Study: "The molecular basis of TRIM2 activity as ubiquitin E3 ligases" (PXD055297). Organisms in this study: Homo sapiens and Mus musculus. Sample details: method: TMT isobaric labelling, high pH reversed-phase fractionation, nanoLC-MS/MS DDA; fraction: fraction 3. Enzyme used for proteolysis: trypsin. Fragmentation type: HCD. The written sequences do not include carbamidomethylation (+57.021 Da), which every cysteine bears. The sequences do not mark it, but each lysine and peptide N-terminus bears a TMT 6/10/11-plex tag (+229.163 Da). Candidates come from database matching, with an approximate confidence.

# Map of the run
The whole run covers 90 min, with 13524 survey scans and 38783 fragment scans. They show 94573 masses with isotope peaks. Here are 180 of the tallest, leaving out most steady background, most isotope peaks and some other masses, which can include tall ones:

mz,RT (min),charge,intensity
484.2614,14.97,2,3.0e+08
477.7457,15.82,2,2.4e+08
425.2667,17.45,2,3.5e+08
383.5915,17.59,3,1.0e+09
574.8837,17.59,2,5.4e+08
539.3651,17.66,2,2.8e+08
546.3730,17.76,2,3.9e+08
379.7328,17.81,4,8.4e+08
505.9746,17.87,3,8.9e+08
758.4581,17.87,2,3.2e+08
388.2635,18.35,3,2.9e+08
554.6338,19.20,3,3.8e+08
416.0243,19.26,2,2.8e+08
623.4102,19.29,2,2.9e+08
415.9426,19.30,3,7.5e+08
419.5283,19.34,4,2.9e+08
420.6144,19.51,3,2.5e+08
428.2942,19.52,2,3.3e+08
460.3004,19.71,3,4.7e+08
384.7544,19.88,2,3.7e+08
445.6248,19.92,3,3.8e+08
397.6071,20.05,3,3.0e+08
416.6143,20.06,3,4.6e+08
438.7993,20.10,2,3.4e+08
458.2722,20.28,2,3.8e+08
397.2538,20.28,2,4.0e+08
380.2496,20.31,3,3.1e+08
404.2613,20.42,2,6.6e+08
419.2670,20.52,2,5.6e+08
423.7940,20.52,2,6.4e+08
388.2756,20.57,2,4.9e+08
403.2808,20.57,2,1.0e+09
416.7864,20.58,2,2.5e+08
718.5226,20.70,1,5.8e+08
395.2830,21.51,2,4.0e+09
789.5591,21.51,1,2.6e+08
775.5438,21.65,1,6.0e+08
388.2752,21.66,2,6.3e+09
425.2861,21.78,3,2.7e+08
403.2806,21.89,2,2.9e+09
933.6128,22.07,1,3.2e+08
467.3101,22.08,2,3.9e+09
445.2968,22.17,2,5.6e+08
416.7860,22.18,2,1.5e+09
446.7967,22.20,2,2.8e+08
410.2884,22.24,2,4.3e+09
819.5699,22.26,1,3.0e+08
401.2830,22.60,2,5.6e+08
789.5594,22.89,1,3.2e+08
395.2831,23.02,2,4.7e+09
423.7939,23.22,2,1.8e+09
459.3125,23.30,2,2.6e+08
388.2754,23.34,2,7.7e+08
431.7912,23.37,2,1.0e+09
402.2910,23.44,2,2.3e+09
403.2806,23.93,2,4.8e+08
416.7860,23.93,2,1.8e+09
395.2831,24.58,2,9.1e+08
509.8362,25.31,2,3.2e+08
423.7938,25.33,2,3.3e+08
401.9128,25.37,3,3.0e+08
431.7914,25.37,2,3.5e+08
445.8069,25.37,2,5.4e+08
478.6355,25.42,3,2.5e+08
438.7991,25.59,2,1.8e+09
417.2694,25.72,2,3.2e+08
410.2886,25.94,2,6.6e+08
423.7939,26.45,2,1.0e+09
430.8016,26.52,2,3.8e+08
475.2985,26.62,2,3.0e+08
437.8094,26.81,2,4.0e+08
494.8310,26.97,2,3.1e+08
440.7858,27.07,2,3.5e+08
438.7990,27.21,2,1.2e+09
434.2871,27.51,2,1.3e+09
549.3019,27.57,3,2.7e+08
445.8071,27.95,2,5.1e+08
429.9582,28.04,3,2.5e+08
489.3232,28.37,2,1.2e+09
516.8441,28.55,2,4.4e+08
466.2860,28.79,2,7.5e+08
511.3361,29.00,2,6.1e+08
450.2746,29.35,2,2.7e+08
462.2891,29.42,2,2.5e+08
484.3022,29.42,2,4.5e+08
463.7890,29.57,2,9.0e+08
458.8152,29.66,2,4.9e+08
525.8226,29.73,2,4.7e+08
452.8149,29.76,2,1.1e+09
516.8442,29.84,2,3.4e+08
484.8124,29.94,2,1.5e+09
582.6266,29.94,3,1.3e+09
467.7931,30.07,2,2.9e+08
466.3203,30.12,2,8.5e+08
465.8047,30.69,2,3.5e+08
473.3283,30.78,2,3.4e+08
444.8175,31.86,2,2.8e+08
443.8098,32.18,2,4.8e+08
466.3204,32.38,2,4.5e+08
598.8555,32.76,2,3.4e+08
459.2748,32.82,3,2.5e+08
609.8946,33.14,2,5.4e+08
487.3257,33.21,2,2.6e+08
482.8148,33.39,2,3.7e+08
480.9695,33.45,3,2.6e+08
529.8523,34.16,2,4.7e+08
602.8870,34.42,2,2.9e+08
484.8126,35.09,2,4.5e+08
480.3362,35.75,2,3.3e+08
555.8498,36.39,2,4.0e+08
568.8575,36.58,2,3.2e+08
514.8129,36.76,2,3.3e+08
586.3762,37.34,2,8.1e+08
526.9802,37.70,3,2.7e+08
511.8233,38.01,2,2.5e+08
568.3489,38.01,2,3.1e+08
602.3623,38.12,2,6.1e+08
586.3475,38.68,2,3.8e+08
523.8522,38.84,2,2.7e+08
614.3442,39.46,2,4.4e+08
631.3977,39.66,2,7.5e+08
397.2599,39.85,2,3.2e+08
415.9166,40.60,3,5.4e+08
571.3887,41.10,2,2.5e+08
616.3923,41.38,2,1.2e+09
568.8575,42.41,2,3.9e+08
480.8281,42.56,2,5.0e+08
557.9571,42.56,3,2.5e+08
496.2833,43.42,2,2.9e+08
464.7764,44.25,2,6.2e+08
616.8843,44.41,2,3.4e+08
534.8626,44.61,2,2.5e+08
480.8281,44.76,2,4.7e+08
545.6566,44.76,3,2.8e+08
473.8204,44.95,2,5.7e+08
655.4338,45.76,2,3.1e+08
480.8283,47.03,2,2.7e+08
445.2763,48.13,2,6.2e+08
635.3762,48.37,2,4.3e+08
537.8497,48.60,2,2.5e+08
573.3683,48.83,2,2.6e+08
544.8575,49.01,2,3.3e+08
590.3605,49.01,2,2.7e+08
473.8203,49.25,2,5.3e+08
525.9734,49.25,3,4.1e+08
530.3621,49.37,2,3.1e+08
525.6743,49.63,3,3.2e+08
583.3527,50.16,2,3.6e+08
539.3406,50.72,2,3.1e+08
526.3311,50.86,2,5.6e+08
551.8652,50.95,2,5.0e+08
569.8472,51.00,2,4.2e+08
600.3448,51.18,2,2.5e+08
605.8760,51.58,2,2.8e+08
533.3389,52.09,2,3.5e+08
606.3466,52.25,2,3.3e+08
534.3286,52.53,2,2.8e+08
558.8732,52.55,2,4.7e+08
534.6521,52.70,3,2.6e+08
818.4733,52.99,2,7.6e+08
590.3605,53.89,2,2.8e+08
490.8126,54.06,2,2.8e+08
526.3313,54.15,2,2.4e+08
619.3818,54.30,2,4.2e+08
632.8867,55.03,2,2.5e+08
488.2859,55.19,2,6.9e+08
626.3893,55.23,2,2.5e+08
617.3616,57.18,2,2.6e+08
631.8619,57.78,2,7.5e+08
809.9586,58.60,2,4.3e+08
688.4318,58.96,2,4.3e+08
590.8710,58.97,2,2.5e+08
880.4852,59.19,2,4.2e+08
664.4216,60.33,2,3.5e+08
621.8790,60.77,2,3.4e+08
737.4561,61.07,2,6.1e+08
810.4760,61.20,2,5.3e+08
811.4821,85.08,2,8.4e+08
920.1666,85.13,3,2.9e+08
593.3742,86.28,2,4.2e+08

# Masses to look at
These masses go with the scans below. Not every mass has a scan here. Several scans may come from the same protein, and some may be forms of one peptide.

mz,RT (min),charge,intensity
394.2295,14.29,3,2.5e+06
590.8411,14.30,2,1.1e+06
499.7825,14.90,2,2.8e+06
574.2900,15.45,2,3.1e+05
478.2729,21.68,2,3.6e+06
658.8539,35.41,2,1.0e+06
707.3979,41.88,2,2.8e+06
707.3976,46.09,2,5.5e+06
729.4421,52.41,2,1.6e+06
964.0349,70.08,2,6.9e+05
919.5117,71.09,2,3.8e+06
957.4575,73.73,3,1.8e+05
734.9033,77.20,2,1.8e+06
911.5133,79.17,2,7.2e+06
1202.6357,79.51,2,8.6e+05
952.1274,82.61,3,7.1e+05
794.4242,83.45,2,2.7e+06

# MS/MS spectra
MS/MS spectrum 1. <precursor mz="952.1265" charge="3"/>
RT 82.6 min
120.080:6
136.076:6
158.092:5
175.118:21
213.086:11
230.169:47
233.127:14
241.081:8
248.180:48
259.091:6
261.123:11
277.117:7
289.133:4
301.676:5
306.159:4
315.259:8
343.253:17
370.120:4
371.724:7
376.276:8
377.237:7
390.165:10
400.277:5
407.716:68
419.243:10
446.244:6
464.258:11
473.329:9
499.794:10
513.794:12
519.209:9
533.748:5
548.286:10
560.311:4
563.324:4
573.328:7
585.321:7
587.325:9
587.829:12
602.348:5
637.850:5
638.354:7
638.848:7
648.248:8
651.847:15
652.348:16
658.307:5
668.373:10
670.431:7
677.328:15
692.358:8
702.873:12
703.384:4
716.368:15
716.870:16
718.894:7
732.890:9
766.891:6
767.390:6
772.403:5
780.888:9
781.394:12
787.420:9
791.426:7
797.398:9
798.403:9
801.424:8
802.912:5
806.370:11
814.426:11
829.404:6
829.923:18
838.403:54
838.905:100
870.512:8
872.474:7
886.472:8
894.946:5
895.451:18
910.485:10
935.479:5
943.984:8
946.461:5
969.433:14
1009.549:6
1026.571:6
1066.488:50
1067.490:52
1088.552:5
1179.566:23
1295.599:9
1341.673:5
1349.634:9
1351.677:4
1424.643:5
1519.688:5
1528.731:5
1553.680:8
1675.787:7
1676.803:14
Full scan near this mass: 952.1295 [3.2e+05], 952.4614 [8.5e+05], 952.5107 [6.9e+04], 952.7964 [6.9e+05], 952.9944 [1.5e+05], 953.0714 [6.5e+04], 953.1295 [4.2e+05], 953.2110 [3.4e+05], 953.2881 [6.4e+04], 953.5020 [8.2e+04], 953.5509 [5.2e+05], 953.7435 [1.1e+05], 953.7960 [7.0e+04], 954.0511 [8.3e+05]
Candidate: SERPDLVFEEEDLPYEEEIMR (secure)
From: Pre-mRNA-splicing factor SYF1 (Xab2, Q9DCD2)
Annotation:
120.080  immonium F
136.076  immonium Y
158.092  y1-NH3
175.118  y1
230.169  cleaved tag
289.133  y2-NH3
301.676  b3++
306.159  y2
390.165  internal PYE
407.716  b5++
419.243  y3
446.244  b2
464.258  b6++
513.794  b7++
519.209  internal PYEE
533.748  y8++
548.286  y4
585.321  b3-NH3
587.325  b8++
587.829  b8++ isotope
602.348  b3
648.248  internal PYEEE
651.847  b9++
652.348  b9++ isotope
677.328  y5
716.368  b10++
716.870  b10++ isotope
780.888  b11++
781.394  b11++ isotope
797.398  b5-NH3
798.403  b5-NH3 isotope
806.370  y6
814.426  b5
829.404  b12-H2O++
838.403  b12++
838.905  b12++ isotope
894.946  b13++
910.485  b6-NH3
969.433  y7
1009.549  b7-NH3
1026.571  b7
1066.488  y8
1067.490  y8 isotope
1179.566  y9
1675.787  b12

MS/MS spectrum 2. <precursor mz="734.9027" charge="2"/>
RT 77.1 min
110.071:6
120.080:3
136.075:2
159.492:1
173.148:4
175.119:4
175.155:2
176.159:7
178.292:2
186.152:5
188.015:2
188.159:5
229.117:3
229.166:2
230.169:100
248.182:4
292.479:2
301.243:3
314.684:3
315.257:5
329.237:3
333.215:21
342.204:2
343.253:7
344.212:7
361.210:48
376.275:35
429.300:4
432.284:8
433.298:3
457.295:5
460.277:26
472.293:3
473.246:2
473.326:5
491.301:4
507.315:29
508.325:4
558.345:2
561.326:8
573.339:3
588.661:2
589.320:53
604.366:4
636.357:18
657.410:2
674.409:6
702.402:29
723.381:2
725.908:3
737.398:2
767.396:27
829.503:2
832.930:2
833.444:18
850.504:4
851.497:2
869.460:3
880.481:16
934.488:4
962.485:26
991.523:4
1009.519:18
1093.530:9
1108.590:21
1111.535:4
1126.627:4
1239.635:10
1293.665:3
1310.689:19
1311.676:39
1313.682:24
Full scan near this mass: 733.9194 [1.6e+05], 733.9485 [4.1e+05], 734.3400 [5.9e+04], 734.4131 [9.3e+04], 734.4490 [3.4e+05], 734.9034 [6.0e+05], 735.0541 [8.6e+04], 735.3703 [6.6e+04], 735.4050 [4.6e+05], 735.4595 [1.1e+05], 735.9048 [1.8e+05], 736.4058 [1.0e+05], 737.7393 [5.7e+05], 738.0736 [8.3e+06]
Candidate: MVEIMEMK (secure)
From: T-complex protein 1 subunit zeta (Cct6a, P80317) (or a close relative)
Annotation:
229.117  internal VE
230.169  cleaved tag
333.215  a1
361.210  b1
376.275  y1
432.284  a2
460.277  b2
507.315  y2
561.326  a3
589.320  b3
636.357  y3
674.409  a4
702.402  b4
767.396  y4
833.444  b5
880.481  y5
934.488  a6
962.485  b6
1009.519  y6
1093.530  b7
1108.590  y7

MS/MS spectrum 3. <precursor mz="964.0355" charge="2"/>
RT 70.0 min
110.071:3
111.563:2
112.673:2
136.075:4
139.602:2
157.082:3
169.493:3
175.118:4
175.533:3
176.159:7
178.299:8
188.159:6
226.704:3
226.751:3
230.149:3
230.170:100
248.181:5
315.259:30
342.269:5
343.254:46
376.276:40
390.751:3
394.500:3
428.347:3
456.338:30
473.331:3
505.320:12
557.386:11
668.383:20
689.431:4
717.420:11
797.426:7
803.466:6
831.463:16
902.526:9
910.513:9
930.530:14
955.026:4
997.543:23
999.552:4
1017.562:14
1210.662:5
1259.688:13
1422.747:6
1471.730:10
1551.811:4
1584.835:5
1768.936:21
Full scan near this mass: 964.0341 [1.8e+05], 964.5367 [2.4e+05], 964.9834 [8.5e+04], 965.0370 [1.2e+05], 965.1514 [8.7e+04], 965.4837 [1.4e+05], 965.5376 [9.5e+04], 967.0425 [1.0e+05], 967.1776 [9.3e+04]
Candidate: ILTCNVSLEYEK (secure)
From: T-complex protein 1 subunit zeta (Cct6a, P80317) (or a close relative)
Annotation:
136.075  immonium Y
230.170  cleaved tag
315.259  a1
343.254  b1
376.276  y1
428.347  a2
456.338  b2
505.320  y2
557.386  b3
668.383  y3
717.420  b4
797.426  y4
803.466  a5
831.463  b5
910.513  y5
930.530  b6
955.026  prec-H2O++
997.543  y6
999.552  b7-H2O
1017.562  b7
1210.662  y8
1259.688  b9
1422.747  b10
1471.730  y10
1551.811  b11
1584.835  y11

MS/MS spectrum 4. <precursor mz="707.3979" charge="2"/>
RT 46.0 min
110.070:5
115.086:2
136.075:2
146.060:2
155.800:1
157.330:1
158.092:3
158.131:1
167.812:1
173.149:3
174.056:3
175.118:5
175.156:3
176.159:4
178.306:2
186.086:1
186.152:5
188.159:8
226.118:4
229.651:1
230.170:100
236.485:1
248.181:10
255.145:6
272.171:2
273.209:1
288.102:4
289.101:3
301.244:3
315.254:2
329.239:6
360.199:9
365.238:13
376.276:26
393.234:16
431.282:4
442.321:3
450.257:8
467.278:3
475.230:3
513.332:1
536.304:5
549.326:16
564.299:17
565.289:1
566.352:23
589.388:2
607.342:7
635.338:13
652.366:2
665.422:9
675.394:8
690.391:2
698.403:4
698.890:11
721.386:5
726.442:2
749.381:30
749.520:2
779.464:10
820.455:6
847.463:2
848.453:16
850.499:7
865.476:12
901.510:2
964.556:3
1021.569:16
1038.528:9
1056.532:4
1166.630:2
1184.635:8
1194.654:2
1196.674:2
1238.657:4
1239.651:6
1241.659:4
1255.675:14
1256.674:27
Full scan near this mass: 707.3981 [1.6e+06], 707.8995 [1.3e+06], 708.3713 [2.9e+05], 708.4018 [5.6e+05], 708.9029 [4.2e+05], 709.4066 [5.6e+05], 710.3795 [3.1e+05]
Candidate: YGNANVW[Trp->Kynurenin]K (probable)
From: Serine/threonine-protein phosphatase 2A catalytic subunit alpha isoform (Ppp2ca, P63330) (or a close relative)
Annotation:
136.075  immonium Y
158.092  internal NA-CO
186.086  internal NA
230.170  cleaved tag
365.238  a1
376.276  y1
393.234  b1
450.257  b2
475.230  internal ANVW[Trp->Kynurenin]
536.304  a3
549.326  y2-NH3
564.299  b3
566.352  y2
607.342  a4
635.338  b4
665.422  y3
698.890  prec-NH3++
721.386  a5
749.381  b5
779.464  y4
820.455  a6
848.453  b6
850.499  y5
1021.569  y7
1038.528  b7

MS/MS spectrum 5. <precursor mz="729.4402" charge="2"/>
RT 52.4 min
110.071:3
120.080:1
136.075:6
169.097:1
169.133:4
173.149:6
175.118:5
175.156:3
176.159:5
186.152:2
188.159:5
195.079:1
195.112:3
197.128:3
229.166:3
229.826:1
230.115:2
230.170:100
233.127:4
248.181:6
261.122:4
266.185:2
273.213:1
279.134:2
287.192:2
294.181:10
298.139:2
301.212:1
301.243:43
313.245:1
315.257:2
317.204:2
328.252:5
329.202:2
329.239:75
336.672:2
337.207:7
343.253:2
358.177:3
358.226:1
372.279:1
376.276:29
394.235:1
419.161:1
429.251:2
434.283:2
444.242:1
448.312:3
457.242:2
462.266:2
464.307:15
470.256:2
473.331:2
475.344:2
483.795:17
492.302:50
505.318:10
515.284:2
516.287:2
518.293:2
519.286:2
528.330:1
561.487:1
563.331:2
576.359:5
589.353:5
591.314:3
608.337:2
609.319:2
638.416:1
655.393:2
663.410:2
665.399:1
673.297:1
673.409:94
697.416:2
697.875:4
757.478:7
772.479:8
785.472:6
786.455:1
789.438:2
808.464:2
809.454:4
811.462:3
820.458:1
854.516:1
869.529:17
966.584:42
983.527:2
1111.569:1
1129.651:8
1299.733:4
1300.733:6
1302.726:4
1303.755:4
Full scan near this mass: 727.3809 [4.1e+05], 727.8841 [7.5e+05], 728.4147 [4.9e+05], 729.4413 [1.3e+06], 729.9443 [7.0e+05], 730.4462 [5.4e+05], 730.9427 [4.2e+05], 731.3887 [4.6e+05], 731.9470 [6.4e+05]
Candidate: VYPPVPAEK (secure)
From: DNA (cytosine-5)-methyltransferase 3A (Dnmt3a, O88508)
Annotation:
136.075  immonium Y
169.097  internal PA
169.133  internal PV-CO
195.112  internal PP
197.128  internal PV
230.170  cleaved tag
233.127  internal YP-CO
261.122  internal YP
294.181  internal PPV
298.139  internal PAE
301.243  a1
329.239  b1
337.207  y4++
358.177  internal YPP
376.276  y1
457.242  internal YPPV
464.307  a2
483.795  y7++
492.302  b2
505.318  y2
576.359  y3
589.353  b3
591.314  internal PPVPAE
655.393  y4-H2O
673.409  y4
757.478  a5
772.479  y5
785.472  b5
869.529  y6
966.584  y7
1129.651  y8

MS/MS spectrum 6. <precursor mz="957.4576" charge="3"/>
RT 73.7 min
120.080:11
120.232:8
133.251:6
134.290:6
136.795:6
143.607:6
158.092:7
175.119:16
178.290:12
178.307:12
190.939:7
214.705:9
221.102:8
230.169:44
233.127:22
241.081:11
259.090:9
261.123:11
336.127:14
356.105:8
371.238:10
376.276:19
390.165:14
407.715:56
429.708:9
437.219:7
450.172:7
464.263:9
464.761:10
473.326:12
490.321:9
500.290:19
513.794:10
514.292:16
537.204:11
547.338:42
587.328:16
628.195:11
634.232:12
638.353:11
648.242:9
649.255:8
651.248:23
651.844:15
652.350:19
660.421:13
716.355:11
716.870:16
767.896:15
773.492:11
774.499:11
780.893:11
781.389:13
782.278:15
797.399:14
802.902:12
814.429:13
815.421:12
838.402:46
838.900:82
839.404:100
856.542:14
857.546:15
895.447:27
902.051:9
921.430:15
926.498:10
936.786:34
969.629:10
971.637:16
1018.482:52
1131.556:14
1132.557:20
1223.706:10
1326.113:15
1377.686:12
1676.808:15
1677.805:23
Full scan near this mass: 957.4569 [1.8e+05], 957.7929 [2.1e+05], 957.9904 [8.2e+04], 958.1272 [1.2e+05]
Relative to scan 1, the neutral mass is about 15.99 Da heavier. Shared peaks include scan 1's b5++, b6++, b7++, b8++, b9++, b11++, b12++ and y1.
Candidate: SERPDLVFEEEDLPYEEEIM[Oxidation]R (probable)
From: Pre-mRNA-splicing factor SYF1 (Xab2, Q9DCD2)
Annotation:
120.080  immonium F
158.092  y1-NH3
175.119  y1
230.169  cleaved tag
371.238  y3-CH4SO
407.715  b5++
464.263  b6++
464.761  b6++ isotope
513.794  b7++
587.328  b8++
651.844  b9++
652.350  b9++ isotope
780.893  b11++
781.389  b11++ isotope
797.399  b5-NH3
814.429  b5
838.402  b12++
838.900  b12++ isotope
839.404  b12++ 2nd isotope
921.430  y7-CH4SO
1018.482  y8-CH4SO

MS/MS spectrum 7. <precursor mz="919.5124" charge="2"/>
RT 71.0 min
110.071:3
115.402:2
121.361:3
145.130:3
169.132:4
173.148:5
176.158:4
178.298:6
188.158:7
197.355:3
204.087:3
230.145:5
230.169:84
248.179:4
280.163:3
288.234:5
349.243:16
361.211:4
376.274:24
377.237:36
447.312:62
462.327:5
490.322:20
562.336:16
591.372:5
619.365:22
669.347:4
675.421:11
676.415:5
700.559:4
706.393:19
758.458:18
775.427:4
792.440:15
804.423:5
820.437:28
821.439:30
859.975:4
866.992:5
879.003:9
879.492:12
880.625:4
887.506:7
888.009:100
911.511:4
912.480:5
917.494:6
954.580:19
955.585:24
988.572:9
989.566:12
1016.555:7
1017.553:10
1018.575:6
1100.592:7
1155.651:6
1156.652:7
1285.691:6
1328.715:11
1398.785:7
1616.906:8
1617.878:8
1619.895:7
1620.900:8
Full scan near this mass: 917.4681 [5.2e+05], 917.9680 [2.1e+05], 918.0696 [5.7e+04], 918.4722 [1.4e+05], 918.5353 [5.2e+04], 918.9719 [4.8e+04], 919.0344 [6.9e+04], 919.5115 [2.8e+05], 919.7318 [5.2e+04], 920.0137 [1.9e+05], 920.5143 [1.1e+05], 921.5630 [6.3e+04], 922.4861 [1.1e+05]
Candidate: FLESNPVM[Oxidation]IDAK (secure)
From: DNA (cytosine-5)-methyltransferase 3A (Dnmt3a, O88508)
Annotation:
230.169  cleaved tag
349.243  a1
376.274  y1
377.237  b1
447.312  y2
462.327  a2
490.322  b2
562.336  y3
591.372  a3
619.365  b3
675.421  y4
706.393  b4
758.458  y5-CH4SO
792.440  a5
820.437  b5
887.506  prec-CH4SO++
917.494  b6
954.580  y7-CH4SO
1016.555  b7
1018.575  y7
1155.651  y9-CH4SO
1156.652  y9-CH4SO isotope

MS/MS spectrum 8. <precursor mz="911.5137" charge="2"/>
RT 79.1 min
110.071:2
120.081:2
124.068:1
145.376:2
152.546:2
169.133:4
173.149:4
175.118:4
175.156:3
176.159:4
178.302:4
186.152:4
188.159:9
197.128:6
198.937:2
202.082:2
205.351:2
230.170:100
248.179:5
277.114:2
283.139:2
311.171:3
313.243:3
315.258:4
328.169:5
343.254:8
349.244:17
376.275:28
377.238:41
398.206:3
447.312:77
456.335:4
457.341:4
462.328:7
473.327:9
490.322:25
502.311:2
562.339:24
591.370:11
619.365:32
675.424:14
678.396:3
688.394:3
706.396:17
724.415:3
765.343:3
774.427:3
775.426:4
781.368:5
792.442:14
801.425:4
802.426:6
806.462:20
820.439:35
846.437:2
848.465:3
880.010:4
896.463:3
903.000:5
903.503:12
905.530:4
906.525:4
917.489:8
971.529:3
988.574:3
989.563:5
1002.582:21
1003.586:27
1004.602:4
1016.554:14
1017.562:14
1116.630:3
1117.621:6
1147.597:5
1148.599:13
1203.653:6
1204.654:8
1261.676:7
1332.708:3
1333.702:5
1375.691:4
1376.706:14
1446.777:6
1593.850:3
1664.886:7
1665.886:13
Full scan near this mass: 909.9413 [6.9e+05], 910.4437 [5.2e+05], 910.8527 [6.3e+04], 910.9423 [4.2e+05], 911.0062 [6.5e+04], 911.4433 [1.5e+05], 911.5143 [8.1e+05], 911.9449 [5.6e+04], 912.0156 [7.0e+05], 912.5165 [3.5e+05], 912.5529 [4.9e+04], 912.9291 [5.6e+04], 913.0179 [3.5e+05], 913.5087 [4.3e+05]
Against scan 7, this peptide measures about 16.00 Da lighter. Shared peaks include scan 7's b4, b5, b6, b7, y1, y2, y3 and y4. Moved by the same mass: that scan's y7 to 1002.582.
Candidate: FLESNPVMIDAK (secure)
From: DNA (cytosine-5)-methyltransferase 3A (Dnmt3a, O88508)
Annotation:
120.081  immonium F
169.133  internal PV-CO
197.128  internal PV
202.082  internal SN
230.170  cleaved tag
311.171  internal NPV
328.169  internal PVM
349.244  a1
376.275  y1
377.238  b1
447.312  y2
462.328  a2
490.322  b2
562.339  y3
591.370  a3
619.365  b3
675.424  y4
678.396  a4
706.396  b4
792.442  a5
802.426  b5-H2O
806.462  y5
820.439  b5
903.000  prec-NH3++
905.530  y6
917.489  b6
1002.582  y7
1016.554  b7
1017.562  b7 isotope
1116.630  y8
1147.597  b8
1203.653  y9
1204.654  y9 isotope
1332.708  y10
1333.702  y10 isotope

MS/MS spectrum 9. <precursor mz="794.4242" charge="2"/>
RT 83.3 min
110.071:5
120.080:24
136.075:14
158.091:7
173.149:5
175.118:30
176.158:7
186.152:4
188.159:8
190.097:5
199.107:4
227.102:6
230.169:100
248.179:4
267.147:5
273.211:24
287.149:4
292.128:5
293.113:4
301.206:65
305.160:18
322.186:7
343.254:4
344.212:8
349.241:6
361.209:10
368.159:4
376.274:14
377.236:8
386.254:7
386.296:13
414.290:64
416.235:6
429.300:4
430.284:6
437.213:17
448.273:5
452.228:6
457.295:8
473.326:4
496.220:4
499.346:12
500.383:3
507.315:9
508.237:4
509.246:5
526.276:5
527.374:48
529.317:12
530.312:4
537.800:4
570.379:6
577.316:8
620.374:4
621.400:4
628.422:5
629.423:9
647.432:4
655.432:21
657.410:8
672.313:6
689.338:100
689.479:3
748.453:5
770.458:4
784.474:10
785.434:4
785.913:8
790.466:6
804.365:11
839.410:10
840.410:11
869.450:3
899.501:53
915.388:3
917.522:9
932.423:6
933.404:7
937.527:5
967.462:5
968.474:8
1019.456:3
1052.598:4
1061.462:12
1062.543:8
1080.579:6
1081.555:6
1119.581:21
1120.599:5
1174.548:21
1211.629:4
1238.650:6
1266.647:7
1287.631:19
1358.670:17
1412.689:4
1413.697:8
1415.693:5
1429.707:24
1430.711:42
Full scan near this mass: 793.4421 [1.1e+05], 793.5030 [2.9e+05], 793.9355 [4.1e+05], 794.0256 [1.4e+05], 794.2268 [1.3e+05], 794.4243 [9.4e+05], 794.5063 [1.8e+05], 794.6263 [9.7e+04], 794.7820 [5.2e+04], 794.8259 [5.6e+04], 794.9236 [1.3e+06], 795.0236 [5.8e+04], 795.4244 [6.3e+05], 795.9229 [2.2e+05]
Candidate: ALLQEDYGFFR (secure)
From: Solute carrier family 12 member 9 (Slc12a9, Q99MR3)
Annotation:
120.080  immonium F
136.075  immonium Y
158.091  y1-NH3
175.118  y1
230.169  cleaved tag
273.211  a1
301.206  b1
305.160  y2-NH3
322.186  y2
368.159  internal YGF
386.296  a2
414.290  b2
452.228  y3-NH3
509.246  y4-NH3
526.276  y4
527.374  b3
655.432  b4
672.313  y5-NH3
689.338  y5
784.474  b5
785.913  prec-NH3++
804.365  y6
899.501  b6
915.388  y7-H2O
933.404  y7
1061.462  y8
1119.581  b8
1174.548  y9
1238.650  a9
1266.647  b9
1287.631  y10

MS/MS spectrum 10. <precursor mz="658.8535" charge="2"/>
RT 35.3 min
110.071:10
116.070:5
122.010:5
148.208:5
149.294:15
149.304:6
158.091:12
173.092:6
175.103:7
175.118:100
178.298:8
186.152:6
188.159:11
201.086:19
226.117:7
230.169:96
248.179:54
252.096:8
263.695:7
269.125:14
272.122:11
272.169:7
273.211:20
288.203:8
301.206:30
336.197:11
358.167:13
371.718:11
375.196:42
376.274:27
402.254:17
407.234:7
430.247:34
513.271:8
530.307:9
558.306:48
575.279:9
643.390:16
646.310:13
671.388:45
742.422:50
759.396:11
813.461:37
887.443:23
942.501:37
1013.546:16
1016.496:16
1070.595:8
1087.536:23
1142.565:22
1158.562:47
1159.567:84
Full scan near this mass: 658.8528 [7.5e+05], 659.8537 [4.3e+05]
Candidate: AEQLAAEAER (secure)
From: Pre-mRNA-splicing factor SYF1 (Xab2, Q9DCD2)
Annotation:
158.091  y1-NH3
173.092  internal AE-CO
175.118  y1
201.086  internal AE
230.169  cleaved tag
272.122  internal AAE
273.211  a1
301.206  b1
358.167  y3-NH3
375.196  y3
402.254  a2
430.247  b2
530.307  a3
558.306  b3
575.279  y5
643.390  a4
646.310  y6
671.388  b4
742.422  b5
759.396  y7
813.461  b6
887.443  y8
942.501  b7
1013.546  b8
1016.496  y9

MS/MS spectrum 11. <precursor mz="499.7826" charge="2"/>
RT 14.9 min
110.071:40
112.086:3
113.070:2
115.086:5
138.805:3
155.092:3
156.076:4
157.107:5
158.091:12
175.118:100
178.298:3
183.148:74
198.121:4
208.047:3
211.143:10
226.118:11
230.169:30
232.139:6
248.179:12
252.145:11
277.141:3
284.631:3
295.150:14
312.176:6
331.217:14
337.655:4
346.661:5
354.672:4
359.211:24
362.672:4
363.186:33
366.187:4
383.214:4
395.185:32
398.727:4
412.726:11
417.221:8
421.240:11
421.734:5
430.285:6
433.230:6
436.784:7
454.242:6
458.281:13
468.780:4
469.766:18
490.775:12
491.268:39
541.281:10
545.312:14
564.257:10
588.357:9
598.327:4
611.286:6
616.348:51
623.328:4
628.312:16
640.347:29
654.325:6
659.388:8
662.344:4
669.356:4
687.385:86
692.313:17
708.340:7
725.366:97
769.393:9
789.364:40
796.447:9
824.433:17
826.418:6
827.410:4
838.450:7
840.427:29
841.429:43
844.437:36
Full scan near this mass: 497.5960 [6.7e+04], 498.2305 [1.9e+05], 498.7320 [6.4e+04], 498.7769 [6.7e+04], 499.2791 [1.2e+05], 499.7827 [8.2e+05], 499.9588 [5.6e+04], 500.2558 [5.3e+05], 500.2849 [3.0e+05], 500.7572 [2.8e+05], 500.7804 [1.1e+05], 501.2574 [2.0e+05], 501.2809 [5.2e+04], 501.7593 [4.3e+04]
Candidate: EVSAAHR (secure)
From: DNA (cytosine-5)-methyltransferase 3A (Dnmt3a, O88508)
Annotation:
110.071  immonium H
112.086  immonium R-NH3
157.107  y1-H2O
158.091  y1-NH3
175.118  y1
230.169  cleaved tag
295.150  y2-NH3
312.176  y2
331.217  a1
359.211  b1
366.187  y3-NH3
383.214  y3
412.726  b6++
430.285  a2
458.281  b2
490.775  prec-H2O++
491.268  prec-NH3++
541.281  y5
545.312  b3
588.357  a4
616.348  b4
623.328  y6-NH3
640.347  y6
659.388  a5
687.385  b5

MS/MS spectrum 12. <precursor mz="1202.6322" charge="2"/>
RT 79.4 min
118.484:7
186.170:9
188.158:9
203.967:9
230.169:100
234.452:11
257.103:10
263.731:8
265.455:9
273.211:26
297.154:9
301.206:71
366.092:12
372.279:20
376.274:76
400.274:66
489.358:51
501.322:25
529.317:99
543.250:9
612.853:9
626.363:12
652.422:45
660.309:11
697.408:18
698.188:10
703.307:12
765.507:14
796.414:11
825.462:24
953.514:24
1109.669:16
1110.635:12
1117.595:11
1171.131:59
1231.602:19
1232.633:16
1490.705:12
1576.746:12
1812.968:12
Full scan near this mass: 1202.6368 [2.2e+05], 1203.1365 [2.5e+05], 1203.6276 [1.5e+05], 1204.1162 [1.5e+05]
Candidate: AVEPAQQYDM[Oxidation]FNIYIK (secure)
From: Pre-mRNA-splicing factor SYF1 (Xab2, Q9DCD2)
Annotation:
230.169  cleaved tag
273.211  a1
297.154  internal PAQ
301.206  b1
372.279  a2
376.274  y1
400.274  b2
489.358  y2
501.322  a3
529.317  b3
626.363  b4
652.422  y3
697.408  b5
703.307  internal PAQQYD
765.507  y4
825.462  b6
953.514  b7
1231.602  b9

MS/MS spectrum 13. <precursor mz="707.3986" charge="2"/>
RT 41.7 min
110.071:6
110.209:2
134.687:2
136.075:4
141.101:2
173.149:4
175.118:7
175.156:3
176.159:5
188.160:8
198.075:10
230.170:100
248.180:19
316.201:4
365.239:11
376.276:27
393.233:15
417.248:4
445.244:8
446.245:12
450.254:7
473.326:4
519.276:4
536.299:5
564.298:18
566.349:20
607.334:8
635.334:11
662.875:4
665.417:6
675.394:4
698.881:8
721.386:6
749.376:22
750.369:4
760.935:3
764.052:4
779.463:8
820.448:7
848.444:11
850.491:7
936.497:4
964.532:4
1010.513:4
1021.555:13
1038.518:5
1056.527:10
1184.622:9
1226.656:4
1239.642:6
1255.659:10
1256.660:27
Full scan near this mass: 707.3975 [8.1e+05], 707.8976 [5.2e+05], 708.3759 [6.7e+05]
Same precursor as scan 4, but 4 min earlier. Recurring here: scan 4's b6, b7, y1, y2, y3, y4, y5 and y7.
Candidate: YGNANVW[Trp->Kynurenin]K (probable)
From: Serine/threonine-protein phosphatase 2A catalytic subunit alpha isoform (Ppp2ca, P63330) (or a close relative)
Annotation:
136.075  immonium Y
230.170  cleaved tag
365.239  a1
376.276  y1
393.233  b1
450.254  b2
536.299  a3
564.298  b3
566.349  y2
607.334  a4
635.334  b4
665.417  y3
698.881  prec-NH3++
721.386  a5
749.376  b5
779.463  y4
820.448  a6
848.444  b6
850.491  y5
964.532  y6
1021.555  y7
1038.518  b7

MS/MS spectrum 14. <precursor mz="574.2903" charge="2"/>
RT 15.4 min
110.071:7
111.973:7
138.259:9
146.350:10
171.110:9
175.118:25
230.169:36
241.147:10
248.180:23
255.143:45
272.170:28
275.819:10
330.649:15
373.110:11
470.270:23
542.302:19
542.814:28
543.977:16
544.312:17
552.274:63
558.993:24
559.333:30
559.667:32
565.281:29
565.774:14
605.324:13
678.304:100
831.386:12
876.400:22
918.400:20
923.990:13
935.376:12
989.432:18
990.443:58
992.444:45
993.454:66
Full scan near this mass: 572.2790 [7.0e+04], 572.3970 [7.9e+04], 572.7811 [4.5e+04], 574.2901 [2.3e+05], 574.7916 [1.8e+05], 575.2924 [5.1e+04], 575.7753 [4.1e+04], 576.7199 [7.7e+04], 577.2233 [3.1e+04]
Candidate: SCSNPTPR (probable)
From: Semaphorin-5A (Sema5a, Q62217)
Annotation:
175.118  y1
230.169  cleaved tag
255.143  y2-NH3
272.170  y2
470.270  y4
565.281  prec-H2O++
565.774  prec-NH3++
678.304  b4
876.400  b6

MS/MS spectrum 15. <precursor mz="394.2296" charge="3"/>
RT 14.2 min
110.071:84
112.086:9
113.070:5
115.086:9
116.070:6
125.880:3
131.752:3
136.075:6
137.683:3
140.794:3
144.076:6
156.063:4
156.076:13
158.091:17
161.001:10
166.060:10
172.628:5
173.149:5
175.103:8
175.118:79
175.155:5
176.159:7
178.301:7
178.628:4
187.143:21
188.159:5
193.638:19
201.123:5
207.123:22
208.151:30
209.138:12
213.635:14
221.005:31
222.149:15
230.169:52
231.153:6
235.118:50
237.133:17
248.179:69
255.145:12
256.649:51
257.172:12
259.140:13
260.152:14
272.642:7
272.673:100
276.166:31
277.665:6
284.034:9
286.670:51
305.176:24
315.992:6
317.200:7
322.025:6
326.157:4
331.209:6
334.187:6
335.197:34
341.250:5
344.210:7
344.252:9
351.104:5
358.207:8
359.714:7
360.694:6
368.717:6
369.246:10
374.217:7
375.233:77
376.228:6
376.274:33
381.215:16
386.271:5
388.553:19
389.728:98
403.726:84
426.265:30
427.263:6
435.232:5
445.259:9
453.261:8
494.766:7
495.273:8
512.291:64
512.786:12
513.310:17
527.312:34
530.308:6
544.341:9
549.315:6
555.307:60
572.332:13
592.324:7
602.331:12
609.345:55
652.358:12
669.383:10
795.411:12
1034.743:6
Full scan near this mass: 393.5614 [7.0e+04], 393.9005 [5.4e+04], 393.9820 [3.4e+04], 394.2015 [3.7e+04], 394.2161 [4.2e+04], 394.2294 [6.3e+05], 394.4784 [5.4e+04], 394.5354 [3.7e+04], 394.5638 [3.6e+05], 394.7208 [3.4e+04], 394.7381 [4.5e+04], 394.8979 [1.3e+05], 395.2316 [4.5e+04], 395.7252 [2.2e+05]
Candidate: RGEPHVTR (secure)
From: Serine/threonine-protein phosphatase 2A catalytic subunit alpha isoform (Ppp2ca, P63330) (or a close relative)
Annotation:
110.071  immonium H
112.086  immonium R-NH3
158.091  y1-NH3
175.118  y1
193.638  b1++
201.123  internal VT
207.123  internal PH-CO
209.138  internal HV-CO
213.635  b2-NH3++
222.149  b2++
230.169  cleaved tag
235.118  internal PH
237.133  internal HV
256.649  y4++
259.140  y2-NH3
276.166  y2
277.665  b3-H2O++
286.670  b3++
305.176  y5++
334.187  internal PHV
335.197  b4++
358.207  y3-NH3
360.694  y6-H2O++
375.233  y3
386.271  b1
388.553  prec-NH3+++
403.726  b5++
426.265  b2-NH3
435.232  internal PHVT
453.261  b6++
512.291  y4
544.341  a3
555.307  b3-NH3
572.332  b3
592.324  y5-NH3
609.345  y5
652.358  b4-NH3
669.383  b4
795.411  y7

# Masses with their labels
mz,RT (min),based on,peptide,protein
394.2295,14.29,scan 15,RGEPHVTR,Ppp2ca (or a close relative)
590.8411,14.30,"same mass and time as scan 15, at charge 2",RGEPHVTR,Ppp2ca (or a close relative)
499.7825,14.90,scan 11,EVSAAHR,Dnmt3a
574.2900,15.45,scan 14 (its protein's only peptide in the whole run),SCSNPTPR,Sema5a (rests on one peptide)
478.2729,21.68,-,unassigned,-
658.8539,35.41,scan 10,AEQLAAEAER,Xab2
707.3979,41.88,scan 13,YGNANVW[Trp->Kynurenin]K,Ppp2ca (or a close relative)
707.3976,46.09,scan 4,YGNANVW[Trp->Kynurenin]K,Ppp2ca (or a close relative)
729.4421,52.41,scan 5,VYPPVPAEK,Dnmt3a
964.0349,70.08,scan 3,ILTCNVSLEYEK,Cct6a (or a close relative)
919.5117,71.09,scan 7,FLESNPVM[Oxidation]IDAK,Dnmt3a
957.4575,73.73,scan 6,SERPDLVFEEEDLPYEEEIM[Oxidation]R,Xab2
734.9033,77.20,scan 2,MVEIMEMK,Cct6a (or a close relative)
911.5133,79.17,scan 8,FLESNPVMIDAK,Dnmt3a
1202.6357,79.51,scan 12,AVEPAQQYDM[Oxidation]FNIYIK,Xab2
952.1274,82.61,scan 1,SERPDLVFEEEDLPYEEEIMR,Xab2
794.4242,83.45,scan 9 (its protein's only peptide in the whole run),ALLQEDYGFFR,Slc12a9 (rests on one peptide)

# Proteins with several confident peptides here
- Scans 1, 6, 10 and 12: 3 peptides of Pre-mRNA-splicing factor SYF1 (Xab2, Q9DCD2). These scans cover residues 10-30, 622-637 and 776-785 of its 855 residues.
- Scans 2 and 3: 2 peptides of T-complex protein 1 subunit zeta (Cct6a, P80317). These scans cover residues 190-197 and 230-241 of its 531 residues. Each could also come from a close relative.
- Scans 4, 13 and 15: 2 peptides of Serine/threonine-protein phosphatase 2A catalytic subunit alpha isoform (Ppp2ca, P63330). These scans cover residues 137-144 and 295-302 of its 309 residues. Each could also come from a close relative.
- Scans 5, 7, 8 and 11: 3 peptides of DNA (cytosine-5)-methyltransferase 3A (Dnmt3a, O88508). These scans cover residues 618-626 and 768-786 of its 908 residues.